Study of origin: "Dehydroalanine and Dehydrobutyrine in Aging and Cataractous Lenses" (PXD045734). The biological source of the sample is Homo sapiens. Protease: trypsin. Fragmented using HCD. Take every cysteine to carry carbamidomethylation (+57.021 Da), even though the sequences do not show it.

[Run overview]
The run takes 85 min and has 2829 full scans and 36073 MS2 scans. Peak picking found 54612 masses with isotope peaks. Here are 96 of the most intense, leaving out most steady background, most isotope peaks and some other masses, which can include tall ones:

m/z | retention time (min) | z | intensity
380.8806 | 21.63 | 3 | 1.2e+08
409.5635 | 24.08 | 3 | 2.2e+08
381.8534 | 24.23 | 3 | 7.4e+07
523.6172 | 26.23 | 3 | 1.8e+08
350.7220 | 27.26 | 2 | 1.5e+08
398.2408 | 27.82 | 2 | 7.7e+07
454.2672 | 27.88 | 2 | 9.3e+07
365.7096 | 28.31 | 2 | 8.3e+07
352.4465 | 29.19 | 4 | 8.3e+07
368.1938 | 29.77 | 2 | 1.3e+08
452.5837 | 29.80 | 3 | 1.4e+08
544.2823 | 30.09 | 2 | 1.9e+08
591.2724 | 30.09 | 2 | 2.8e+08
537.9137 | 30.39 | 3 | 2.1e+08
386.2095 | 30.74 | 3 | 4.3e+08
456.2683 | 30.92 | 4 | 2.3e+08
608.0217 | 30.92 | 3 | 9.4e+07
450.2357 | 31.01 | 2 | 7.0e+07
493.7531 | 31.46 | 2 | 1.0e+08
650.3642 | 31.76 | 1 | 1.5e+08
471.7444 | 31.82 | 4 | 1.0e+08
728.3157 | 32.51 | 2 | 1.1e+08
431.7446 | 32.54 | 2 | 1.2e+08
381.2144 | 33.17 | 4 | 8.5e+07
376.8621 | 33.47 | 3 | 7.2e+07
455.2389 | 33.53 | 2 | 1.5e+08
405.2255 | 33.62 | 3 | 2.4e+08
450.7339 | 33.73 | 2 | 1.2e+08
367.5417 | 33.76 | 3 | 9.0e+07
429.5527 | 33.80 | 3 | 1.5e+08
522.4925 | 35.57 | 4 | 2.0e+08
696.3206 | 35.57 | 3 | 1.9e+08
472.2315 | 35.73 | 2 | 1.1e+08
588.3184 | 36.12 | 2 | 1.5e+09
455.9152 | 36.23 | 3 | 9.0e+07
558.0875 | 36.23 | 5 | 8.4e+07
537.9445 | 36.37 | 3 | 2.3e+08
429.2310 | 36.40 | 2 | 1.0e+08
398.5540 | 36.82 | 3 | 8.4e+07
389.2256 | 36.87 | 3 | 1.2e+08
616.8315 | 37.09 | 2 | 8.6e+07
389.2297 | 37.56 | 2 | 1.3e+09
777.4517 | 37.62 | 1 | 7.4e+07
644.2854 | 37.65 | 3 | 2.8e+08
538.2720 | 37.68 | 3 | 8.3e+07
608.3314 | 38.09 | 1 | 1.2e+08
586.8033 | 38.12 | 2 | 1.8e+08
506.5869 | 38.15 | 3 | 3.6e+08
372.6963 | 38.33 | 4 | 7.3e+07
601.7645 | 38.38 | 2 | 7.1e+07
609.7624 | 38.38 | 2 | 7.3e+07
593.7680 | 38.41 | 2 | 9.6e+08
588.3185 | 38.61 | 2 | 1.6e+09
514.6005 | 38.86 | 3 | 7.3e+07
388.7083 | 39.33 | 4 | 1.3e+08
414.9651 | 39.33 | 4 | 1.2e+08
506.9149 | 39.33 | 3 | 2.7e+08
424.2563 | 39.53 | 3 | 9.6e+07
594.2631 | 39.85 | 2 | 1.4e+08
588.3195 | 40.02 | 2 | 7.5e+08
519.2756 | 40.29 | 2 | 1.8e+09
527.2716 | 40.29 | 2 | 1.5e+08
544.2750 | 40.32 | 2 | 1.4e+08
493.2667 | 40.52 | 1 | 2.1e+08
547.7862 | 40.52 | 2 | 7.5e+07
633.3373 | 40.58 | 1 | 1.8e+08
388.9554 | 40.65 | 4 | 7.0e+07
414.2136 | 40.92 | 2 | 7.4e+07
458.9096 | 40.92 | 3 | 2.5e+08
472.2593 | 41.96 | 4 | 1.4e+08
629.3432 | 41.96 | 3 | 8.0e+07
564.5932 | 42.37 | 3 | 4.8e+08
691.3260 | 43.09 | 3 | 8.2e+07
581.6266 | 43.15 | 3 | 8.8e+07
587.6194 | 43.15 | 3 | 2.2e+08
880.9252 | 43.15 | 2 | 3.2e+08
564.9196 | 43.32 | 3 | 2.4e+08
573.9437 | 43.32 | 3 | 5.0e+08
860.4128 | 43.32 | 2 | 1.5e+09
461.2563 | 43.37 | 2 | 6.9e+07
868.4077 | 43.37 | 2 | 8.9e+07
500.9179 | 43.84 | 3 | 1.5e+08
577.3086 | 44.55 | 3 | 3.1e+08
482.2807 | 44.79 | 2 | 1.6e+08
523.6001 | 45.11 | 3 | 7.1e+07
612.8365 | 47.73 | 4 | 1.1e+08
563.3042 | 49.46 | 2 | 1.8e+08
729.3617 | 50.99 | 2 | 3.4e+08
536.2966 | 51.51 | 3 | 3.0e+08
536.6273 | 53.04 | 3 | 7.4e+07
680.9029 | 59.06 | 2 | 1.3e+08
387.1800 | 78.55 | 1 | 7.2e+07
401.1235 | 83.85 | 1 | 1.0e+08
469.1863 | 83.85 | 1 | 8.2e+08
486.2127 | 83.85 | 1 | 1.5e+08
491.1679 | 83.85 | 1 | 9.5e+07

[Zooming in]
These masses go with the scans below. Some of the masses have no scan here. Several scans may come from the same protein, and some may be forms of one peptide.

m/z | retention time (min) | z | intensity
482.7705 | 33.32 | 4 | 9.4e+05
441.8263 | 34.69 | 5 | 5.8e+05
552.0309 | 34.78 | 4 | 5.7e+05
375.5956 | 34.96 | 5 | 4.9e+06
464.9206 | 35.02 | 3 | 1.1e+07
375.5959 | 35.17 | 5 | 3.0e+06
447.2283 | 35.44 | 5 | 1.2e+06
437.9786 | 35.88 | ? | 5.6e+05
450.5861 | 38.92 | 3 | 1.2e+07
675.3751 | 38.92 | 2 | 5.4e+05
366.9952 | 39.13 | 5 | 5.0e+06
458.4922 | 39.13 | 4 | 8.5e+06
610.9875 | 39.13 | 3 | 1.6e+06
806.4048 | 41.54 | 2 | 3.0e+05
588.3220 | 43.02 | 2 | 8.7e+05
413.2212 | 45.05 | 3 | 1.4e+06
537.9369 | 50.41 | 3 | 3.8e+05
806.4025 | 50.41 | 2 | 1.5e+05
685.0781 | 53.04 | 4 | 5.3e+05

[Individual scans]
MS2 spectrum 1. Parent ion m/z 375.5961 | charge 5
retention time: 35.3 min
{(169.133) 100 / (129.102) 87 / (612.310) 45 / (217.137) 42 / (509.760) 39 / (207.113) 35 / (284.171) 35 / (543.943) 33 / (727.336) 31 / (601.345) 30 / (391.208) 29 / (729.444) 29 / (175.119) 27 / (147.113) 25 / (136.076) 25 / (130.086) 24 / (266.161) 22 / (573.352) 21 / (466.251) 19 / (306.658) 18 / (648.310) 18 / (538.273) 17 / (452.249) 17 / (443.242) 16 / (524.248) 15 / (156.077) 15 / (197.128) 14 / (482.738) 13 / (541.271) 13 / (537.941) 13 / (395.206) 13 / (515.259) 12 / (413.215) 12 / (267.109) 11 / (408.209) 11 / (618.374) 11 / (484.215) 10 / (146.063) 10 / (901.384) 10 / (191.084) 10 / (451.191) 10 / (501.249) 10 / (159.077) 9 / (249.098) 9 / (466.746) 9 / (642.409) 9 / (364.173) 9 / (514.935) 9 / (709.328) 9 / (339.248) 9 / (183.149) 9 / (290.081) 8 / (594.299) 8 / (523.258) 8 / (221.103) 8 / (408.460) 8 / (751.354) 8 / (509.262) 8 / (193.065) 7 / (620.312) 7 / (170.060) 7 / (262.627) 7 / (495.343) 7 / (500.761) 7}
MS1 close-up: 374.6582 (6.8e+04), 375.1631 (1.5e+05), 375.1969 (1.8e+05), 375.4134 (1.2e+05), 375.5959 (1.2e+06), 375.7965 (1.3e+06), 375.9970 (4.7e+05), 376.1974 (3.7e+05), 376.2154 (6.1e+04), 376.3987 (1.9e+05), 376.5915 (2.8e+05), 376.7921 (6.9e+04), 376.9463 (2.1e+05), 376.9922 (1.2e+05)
Best match: none found

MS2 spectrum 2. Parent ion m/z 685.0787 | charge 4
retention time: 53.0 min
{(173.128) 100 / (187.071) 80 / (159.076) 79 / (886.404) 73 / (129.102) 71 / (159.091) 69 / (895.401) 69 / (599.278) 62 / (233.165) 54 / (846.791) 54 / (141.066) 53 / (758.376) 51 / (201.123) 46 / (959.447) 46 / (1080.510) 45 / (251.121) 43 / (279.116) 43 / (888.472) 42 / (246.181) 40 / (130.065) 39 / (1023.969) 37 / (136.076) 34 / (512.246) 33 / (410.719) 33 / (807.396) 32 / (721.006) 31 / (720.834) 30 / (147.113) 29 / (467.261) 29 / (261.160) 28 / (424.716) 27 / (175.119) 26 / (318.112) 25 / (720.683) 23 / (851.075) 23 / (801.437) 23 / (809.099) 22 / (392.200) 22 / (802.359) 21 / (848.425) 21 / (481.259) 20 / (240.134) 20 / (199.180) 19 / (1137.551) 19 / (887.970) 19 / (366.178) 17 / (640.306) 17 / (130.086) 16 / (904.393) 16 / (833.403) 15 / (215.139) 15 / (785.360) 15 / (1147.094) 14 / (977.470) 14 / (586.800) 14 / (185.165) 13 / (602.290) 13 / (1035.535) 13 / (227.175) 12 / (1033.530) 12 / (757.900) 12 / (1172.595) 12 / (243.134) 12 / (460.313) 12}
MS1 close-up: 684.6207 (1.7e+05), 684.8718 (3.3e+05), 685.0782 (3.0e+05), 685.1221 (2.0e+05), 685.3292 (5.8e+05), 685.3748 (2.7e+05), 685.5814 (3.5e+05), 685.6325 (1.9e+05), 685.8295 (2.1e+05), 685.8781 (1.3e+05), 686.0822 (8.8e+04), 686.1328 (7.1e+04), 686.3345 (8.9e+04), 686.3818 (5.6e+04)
Best match: GEMFILEKGEYPRWN[Deamidated]TWSSSYR
Confidence: 95%
Close rivals: n/a
From: Beta-crystallin B1 (CRYBB1, P53674)
Peaks accounted for:
mz,ion
136.076,imm Y
159.076,a(2)
159.091,imm W
175.119,y(1)
187.071,b(2)
199.180,IL-CO internal
215.139,LE-CO internal
227.175,IL internal
233.165,FI-CO internal
243.134,LE internal
251.121,MF-CO internal
261.160,FI internal
279.116,MF internal
318.112,b(3)
392.200,MFI internal
512.246,y(4)
599.278,y(5)
640.306,b(11)-H2O++
720.683,y(17)+++
720.834,y(11)++
758.376,y(18)+++
785.360,y(6)
802.359,y(12)++
807.396,y(19)+++
851.075,y(20)+++
886.404,y(7)
895.401,y(14)++
959.447,y(15)++
1023.969,y(16)++
1080.510,y(17)++

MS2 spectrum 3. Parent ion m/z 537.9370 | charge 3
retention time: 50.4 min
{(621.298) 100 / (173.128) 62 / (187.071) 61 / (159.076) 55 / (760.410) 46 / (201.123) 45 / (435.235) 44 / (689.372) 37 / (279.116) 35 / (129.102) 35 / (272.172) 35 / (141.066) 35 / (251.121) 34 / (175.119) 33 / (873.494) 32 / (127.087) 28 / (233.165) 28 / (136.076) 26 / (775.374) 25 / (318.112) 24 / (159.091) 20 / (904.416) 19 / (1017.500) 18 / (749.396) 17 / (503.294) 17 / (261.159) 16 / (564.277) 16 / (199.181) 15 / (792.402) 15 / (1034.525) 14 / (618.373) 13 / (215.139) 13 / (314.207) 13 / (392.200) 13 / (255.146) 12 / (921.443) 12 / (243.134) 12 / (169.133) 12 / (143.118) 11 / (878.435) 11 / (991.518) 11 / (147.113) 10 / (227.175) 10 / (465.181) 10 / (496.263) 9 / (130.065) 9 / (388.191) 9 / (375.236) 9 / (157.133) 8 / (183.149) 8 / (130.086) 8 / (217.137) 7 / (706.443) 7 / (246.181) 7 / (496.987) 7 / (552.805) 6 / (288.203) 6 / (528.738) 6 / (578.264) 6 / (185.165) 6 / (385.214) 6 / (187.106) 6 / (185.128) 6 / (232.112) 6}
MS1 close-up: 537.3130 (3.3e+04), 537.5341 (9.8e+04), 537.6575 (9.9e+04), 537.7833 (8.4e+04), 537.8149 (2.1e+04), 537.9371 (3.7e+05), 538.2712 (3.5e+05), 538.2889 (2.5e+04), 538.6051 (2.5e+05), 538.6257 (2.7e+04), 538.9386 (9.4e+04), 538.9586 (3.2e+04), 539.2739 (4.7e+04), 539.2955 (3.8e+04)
Relative to scan 2, the neutral mass is about 1125.50 Da lighter. The peaks in common include scan 2's b(2), b(3) and y(1).
Best match: GEMFILEK[Carbamyl]GEYPR
Confidence: 90%
Close rivals: n/a
From: Beta-crystallin B1 (CRYBB1, P53674)
Peaks accounted for:
mz,ion
136.076,imm Y
159.076,a(2)
175.119,y(1)
187.071,b(2)
199.181,IL-CO internal
215.139,LE-CO internal
227.175,IL internal
233.165,FI-CO internal
243.134,LE internal
251.121,MF-CO internal
255.146,y(2)-NH3
261.159,FI internal
272.172,y(2)
279.116,MF internal
318.112,b(3)
388.191,y(6)-NH3++
392.200,MFI internal
435.235,y(3)
465.181,b(4)
564.277,y(4)
578.264,b(5)
621.298,y(5)
775.374,y(6)-NH3
792.402,y(6)
904.416,y(7)-NH3
921.443,y(7)
1017.500,y(8)-NH3
1034.525,y(8)

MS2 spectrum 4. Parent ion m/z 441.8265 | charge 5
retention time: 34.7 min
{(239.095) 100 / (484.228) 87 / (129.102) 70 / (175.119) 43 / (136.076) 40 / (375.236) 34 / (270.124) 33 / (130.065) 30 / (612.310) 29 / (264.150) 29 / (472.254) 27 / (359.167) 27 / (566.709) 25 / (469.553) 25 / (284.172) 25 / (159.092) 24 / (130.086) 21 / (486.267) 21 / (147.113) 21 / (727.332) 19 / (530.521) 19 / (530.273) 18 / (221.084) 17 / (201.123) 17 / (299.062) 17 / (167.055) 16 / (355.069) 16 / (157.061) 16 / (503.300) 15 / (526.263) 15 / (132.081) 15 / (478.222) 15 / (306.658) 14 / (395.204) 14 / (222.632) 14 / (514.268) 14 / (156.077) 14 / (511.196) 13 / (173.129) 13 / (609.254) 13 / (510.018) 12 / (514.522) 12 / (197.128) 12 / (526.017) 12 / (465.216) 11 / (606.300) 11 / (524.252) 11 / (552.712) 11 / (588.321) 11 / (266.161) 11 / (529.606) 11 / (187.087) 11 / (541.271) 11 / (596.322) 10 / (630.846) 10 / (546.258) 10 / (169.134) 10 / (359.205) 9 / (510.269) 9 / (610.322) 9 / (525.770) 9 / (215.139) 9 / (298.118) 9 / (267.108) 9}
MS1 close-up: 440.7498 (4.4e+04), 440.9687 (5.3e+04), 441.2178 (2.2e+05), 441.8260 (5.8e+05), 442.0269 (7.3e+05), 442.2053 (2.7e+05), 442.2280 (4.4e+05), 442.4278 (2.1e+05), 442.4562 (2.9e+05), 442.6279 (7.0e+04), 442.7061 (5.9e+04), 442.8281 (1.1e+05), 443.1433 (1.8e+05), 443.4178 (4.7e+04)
Best match: SDRLM[Oxidation]SFRPIKMDAQEHK
Confidence: 80%
Close rivals: SDRLMSFRPIKM[Oxidation]DAQEHK (20%)
From: Beta-crystallin B1 (CRYBB1, P53674)
Fragments explained for the leading candidate:
mz,ion
129.102,y(1)-H2O
130.086,y(1)-NH3
147.113,y(1)
266.161,y(2)-H2O
284.172,y(2)
306.658,y(5)++
359.167,b(3)
395.204,y(3)-H2O
472.254,b(4)
524.252,y(4)-NH3
529.606,y(13)+++
541.271,y(4)
610.322,b(10)++
612.310,y(5)
727.332,y(6)

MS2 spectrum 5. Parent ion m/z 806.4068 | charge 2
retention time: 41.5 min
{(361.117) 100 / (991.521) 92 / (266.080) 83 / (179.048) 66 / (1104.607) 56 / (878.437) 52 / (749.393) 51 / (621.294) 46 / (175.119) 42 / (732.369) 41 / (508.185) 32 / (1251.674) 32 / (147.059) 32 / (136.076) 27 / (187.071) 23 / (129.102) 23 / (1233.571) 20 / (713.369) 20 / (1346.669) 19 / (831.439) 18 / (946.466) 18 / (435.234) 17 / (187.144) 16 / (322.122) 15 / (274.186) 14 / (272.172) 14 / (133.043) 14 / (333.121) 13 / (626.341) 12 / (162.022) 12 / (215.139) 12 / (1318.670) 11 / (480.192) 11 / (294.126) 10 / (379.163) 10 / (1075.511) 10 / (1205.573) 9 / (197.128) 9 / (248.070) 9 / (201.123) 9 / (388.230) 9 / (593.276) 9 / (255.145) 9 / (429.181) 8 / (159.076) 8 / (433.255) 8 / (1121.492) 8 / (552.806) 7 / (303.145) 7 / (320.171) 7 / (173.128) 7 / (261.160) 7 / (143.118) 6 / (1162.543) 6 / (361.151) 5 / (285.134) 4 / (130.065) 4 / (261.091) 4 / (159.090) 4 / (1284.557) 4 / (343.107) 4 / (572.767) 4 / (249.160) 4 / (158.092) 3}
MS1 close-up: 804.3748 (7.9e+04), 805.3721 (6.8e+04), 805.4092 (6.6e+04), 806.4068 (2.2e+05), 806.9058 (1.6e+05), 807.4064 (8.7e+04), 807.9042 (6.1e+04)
Best match: no confident match

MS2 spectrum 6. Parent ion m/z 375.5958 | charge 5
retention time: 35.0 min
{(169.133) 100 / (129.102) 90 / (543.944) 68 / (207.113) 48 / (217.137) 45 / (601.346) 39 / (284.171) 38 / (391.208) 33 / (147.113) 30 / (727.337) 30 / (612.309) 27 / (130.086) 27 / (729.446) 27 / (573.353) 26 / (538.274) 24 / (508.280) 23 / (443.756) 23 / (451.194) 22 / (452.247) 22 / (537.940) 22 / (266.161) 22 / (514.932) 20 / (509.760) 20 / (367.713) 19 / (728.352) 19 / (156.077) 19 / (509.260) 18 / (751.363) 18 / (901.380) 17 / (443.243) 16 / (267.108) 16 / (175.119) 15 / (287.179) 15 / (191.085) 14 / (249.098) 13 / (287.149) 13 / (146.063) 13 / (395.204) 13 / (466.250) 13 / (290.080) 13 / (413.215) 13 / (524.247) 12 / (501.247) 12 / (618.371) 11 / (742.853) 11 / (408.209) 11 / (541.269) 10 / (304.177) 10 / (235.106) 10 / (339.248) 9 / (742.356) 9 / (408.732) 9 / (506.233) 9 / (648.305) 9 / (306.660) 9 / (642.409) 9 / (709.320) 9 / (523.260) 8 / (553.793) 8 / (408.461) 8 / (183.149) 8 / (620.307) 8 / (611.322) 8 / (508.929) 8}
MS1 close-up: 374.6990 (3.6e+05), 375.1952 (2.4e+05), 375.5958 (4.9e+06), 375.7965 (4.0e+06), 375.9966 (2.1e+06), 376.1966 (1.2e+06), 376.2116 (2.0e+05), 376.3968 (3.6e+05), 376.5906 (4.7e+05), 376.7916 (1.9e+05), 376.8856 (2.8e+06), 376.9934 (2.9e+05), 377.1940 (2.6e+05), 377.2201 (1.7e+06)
Best match: none found

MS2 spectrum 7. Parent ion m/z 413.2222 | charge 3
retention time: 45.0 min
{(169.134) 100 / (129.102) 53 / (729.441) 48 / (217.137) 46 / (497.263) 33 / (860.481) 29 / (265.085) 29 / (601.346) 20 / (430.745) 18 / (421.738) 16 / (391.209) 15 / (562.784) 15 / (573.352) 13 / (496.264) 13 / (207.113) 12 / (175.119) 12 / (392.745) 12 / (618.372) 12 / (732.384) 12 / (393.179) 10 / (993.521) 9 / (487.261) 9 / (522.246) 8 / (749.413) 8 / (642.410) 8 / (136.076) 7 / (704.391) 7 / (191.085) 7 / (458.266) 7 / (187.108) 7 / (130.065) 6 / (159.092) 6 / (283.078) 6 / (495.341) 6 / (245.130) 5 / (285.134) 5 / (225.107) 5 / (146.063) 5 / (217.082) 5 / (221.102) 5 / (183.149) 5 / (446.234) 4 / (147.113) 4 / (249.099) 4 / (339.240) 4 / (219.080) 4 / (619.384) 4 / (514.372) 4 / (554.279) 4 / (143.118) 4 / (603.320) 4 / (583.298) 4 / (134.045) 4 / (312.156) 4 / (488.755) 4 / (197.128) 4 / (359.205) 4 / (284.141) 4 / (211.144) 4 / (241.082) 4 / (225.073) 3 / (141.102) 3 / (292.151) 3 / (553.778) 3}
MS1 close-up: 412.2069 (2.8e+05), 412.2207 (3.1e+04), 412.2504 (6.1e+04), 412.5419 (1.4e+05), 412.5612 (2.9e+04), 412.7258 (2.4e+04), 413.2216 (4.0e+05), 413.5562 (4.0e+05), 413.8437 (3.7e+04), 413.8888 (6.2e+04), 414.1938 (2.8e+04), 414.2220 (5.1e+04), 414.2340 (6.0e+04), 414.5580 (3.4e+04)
Best match: LMSFRPIKMD
Confidence: 99%
Close rivals: n/a
From: Beta-crystallin B1 (CRYBB1, P53674)
Peaks accounted for:
mz,ion
134.045,y(1)
217.137,a(2)
245.130,b(2)
265.085,y(2)
339.240,PIK internal
391.209,SFR internal
393.179,y(3)
488.755,y(8)-NH3++
495.341,RPIK internal
497.263,y(8)++
522.246,MSFR internal
553.778,y(9)-H2O++
554.279,y(9)-H2O++ M+1
562.784,y(9)++
603.320,y(5)
704.391,a(6)
732.384,b(6)
993.521,y(8)

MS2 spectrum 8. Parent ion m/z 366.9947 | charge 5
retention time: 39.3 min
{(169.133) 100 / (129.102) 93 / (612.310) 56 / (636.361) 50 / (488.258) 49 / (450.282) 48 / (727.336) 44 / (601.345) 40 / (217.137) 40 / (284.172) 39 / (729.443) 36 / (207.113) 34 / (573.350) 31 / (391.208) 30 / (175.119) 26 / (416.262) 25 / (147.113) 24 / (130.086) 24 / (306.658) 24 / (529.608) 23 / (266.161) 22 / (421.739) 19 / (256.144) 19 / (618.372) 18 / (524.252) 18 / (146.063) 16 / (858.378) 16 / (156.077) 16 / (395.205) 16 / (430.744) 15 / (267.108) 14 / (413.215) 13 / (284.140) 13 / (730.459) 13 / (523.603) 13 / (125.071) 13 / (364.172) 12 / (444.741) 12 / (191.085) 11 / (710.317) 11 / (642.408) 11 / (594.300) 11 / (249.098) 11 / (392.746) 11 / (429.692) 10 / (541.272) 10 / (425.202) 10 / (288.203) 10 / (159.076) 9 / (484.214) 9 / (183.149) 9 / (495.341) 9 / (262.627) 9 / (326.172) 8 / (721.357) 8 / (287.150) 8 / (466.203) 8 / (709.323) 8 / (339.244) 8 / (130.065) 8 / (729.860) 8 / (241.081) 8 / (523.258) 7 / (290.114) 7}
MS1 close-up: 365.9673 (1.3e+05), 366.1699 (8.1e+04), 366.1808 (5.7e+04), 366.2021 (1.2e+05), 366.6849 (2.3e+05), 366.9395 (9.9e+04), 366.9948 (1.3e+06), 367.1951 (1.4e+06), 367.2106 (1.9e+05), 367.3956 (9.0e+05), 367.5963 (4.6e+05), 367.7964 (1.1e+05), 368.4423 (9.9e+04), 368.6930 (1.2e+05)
Best match: LMSFRPIKMDAQEHK
Confidence: 99%
Close rivals: n/a
From: Beta-crystallin B1 (CRYBB1, P53674)
Peaks accounted for:
mz,ion
129.102,y(1)-H2O
130.086,y(1)-NH3
147.113,y(1)
207.113,y(3)++
217.137,a(2)
262.627,y(4)-NH3++
266.161,y(2)-H2O
284.172,y(2)
306.658,y(5)++
364.172,y(6)++
391.208,SFR internal
395.205,y(3)-H2O
413.215,y(3)
429.692,y(7)++
466.203,AQEH internal
488.258,SFRP internal
495.341,RPIK internal
523.258,y(4)-H2O
529.608,y(13)+++
541.272,y(4)
594.300,y(5)-H2O
612.310,y(5)
709.323,y(6)-H2O
727.336,y(6)
858.378,y(7)

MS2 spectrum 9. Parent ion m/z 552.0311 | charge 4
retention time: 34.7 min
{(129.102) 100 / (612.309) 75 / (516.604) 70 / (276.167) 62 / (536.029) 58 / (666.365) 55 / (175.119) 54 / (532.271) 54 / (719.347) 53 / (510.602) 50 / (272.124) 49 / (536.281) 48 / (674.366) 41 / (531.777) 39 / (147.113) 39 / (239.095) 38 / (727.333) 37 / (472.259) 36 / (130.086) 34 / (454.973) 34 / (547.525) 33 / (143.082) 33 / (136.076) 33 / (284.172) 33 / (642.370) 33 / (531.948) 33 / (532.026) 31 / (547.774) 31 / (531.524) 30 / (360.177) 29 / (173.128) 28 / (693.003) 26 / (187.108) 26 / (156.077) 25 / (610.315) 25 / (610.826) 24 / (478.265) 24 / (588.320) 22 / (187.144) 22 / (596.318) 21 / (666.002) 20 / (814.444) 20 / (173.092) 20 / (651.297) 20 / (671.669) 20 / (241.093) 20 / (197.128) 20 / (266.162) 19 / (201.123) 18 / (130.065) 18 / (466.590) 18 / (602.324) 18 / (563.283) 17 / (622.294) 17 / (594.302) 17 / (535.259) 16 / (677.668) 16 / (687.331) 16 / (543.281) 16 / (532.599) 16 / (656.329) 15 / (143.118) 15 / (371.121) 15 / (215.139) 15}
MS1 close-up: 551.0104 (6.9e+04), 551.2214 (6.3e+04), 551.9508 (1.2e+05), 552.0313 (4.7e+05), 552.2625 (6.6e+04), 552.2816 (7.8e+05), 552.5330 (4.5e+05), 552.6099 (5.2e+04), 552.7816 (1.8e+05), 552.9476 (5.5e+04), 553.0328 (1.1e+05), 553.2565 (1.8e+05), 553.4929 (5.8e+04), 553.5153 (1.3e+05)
Against scan 8, this peptide measures about 374.16 Da heavier. Recurring here: scan 8's y(1), y(2), y(5) and y(6).
Best match: SDRLM[Oxidation]SFRPIKMDAQEHK
Confidence: 65%
Close rivals: SDRLMSFRPIKM[Oxidation]DAQEHK (25%)
From: Beta-crystallin B1 (CRYBB1, P53674)
Fragments explained for the leading candidate:
mz,ion
129.102,y(1)-H2O
130.086,y(1)-NH3
147.113,y(1)
266.162,y(2)-H2O
284.172,y(2)
472.259,b(4)
536.029,precursor-CH4SO++++
536.281,precursor-CH4SO++++ M+1
547.525,precursor-H2O++++
547.774,precursor-NH3++++
594.302,y(5)-H2O
610.315,b(10)++
612.309,y(5)
674.366,b(11)++
727.333,y(6)

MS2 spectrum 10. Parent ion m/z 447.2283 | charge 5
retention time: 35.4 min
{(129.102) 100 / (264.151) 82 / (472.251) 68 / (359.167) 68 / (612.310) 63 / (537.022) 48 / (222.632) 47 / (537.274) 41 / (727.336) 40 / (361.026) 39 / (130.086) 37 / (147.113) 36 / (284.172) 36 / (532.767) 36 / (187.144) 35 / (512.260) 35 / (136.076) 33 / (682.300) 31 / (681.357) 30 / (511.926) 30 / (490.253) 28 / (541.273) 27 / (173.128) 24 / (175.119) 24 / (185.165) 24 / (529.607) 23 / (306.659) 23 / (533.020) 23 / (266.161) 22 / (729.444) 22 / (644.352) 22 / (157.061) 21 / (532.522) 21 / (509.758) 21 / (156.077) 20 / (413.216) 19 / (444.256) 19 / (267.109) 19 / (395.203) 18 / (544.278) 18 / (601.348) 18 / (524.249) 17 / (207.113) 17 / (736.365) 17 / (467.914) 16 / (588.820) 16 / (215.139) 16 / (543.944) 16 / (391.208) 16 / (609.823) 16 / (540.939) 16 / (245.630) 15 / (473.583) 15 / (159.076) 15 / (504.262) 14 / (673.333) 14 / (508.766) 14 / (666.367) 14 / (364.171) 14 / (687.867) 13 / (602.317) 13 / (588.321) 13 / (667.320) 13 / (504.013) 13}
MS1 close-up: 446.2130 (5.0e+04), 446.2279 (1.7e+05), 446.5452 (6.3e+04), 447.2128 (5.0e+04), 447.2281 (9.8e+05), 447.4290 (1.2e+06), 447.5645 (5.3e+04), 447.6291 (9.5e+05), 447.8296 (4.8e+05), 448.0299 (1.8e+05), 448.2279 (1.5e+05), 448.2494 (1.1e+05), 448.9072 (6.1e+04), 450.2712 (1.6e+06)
Relative to scan 8, the neutral mass is about 401.17 Da heavier. The peaks in common include that scan's y(2), y(3), y(3)++, y(4), y(5), y(5)++, y(6) and y(6)++.
Best match: SDRLMSFRPIK[Carbamyl]MDAQEHK
Confidence: 85%
Close rivals: something else (15%)
From: Beta-crystallin B1 (CRYBB1, P53674)
Peaks accounted for:
mz,ion
129.102,y(1)-H2O
130.086,y(1)-NH3
147.113,y(1)
207.113,y(3)++
266.161,y(2)-H2O
284.172,y(2)
306.659,y(5)++
359.167,b(3)
364.171,y(6)++
391.208,SFR internal
395.203,y(3)-H2O
413.216,y(3)
444.256,a(4)
472.251,b(4)
524.249,y(4)-NH3
540.939,b(13)+++
541.273,y(4)
543.944,y(13)+++
544.278,y(13)+++ M+1
602.317,b(10)++
612.310,y(5)
687.867,b(11)++
727.336,y(6)

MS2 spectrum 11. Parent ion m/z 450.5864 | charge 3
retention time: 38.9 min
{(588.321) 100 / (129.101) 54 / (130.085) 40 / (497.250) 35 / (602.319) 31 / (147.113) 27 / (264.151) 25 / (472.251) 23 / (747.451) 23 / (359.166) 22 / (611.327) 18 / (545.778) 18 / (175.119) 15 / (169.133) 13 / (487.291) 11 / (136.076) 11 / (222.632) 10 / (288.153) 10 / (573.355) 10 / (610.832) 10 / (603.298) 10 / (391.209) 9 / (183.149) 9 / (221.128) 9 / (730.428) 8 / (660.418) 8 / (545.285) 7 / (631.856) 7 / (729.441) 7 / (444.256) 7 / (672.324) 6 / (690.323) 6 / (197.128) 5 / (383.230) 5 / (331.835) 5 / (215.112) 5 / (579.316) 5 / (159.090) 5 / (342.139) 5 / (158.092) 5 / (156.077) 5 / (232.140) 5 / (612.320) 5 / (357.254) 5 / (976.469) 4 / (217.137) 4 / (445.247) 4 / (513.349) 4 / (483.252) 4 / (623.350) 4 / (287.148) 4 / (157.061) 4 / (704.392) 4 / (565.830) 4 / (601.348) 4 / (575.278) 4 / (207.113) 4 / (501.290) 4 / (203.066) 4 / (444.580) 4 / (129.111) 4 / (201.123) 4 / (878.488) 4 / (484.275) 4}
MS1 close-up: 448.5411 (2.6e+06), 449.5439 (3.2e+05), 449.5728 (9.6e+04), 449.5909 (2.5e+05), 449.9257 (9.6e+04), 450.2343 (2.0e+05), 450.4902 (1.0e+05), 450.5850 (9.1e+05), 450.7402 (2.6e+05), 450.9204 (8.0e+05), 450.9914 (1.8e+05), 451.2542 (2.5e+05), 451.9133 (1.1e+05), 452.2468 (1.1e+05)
Compared with scan 10, this peptide measures about 882.37 Da lighter. The peaks in common include scan 10's b(3), b(4), b(10)++ and y(1).
Best match: SDRLMSFRPIK
Confidence: 99%
Close rivals: n/a
From: Beta-crystallin B1 (CRYBB1, P53674)
Peaks accounted for:
mz,ion
129.101,y(1)-H2O
130.085,y(1)-NH3
147.113,y(1)
203.066,b(2)
342.139,b(3)-NH3
359.166,b(3)
383.230,y(9)+++
391.209,SFR internal
444.256,a(4)
444.580,precursor-H2O+++
472.251,b(4)
487.291,y(8)-H2O++
497.250,b(8)++
513.349,y(4)
545.778,b(9)++
565.830,y(9)-NH3++
602.319,b(10)++
631.856,y(10)++
660.418,y(5)
690.323,b(6)
729.441,y(6)-H2O
730.428,y(6)-NH3
747.451,y(6)
878.488,y(7)
976.469,b(8)-NH3

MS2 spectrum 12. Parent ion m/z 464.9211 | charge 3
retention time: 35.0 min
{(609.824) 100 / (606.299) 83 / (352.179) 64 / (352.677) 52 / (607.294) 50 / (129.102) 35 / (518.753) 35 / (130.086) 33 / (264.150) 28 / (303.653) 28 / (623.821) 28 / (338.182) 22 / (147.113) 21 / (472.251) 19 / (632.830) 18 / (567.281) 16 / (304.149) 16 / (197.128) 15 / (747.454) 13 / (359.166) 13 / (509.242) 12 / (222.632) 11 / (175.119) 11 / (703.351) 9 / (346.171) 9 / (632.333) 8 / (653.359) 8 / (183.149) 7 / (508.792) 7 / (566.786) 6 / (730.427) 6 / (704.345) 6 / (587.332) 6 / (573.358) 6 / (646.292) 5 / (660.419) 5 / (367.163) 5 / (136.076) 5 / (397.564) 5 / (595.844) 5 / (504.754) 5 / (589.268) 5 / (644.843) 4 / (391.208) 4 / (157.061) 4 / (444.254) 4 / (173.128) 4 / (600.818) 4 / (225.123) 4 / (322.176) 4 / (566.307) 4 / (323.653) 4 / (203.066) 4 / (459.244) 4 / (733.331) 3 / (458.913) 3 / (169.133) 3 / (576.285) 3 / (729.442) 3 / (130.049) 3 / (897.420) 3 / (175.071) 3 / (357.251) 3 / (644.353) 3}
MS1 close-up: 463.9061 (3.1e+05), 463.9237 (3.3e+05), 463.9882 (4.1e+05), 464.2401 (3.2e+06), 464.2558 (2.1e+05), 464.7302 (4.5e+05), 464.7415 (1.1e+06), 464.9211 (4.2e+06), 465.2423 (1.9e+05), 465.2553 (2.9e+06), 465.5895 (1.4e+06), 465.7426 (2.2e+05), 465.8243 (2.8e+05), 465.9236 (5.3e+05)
Best match: not identified

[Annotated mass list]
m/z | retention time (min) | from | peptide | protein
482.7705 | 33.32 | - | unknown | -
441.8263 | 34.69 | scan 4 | SDRLM[Oxidation]SFRPIKMDAQEHK (site uncertain) | CRYBB1
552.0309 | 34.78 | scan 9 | SDRLM[Oxidation]SFRPIKMDAQEHK (site uncertain) | CRYBB1
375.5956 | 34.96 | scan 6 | unknown | -
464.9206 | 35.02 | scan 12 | unknown | -
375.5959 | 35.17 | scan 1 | unknown | -
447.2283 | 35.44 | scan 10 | SDRLMSFRPIK[Carbamyl]MDAQEHK | CRYBB1
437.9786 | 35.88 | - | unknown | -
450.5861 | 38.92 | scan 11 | SDRLMSFRPIK | CRYBB1
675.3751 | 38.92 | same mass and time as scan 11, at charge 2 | SDRLMSFRPIK | CRYBB1
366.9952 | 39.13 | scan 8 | LMSFRPIKMDAQEHK | CRYBB1
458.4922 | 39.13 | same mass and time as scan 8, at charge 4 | LMSFRPIKMDAQEHK | CRYBB1
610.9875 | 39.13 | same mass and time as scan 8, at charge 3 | LMSFRPIKMDAQEHK | CRYBB1
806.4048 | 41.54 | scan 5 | unknown | -
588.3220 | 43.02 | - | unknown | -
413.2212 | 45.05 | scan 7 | LMSFRPIKMD | CRYBB1
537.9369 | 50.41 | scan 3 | GEMFILEK[Carbamyl]GEYPR | CRYBB1
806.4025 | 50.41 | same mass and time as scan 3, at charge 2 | GEMFILEK[Carbamyl]GEYPR | CRYBB1
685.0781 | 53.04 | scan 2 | GEMFILEKGEYPRWN[Deamidated]TWSSSYR | CRYBB1

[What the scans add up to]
- Scans 2, 3, 4, 7, 8, 9, 10 and 11: 6 peptides of Beta-crystallin B1 (CRYBB1, P53674). These scans cover residues 111-150 of its 252 residues.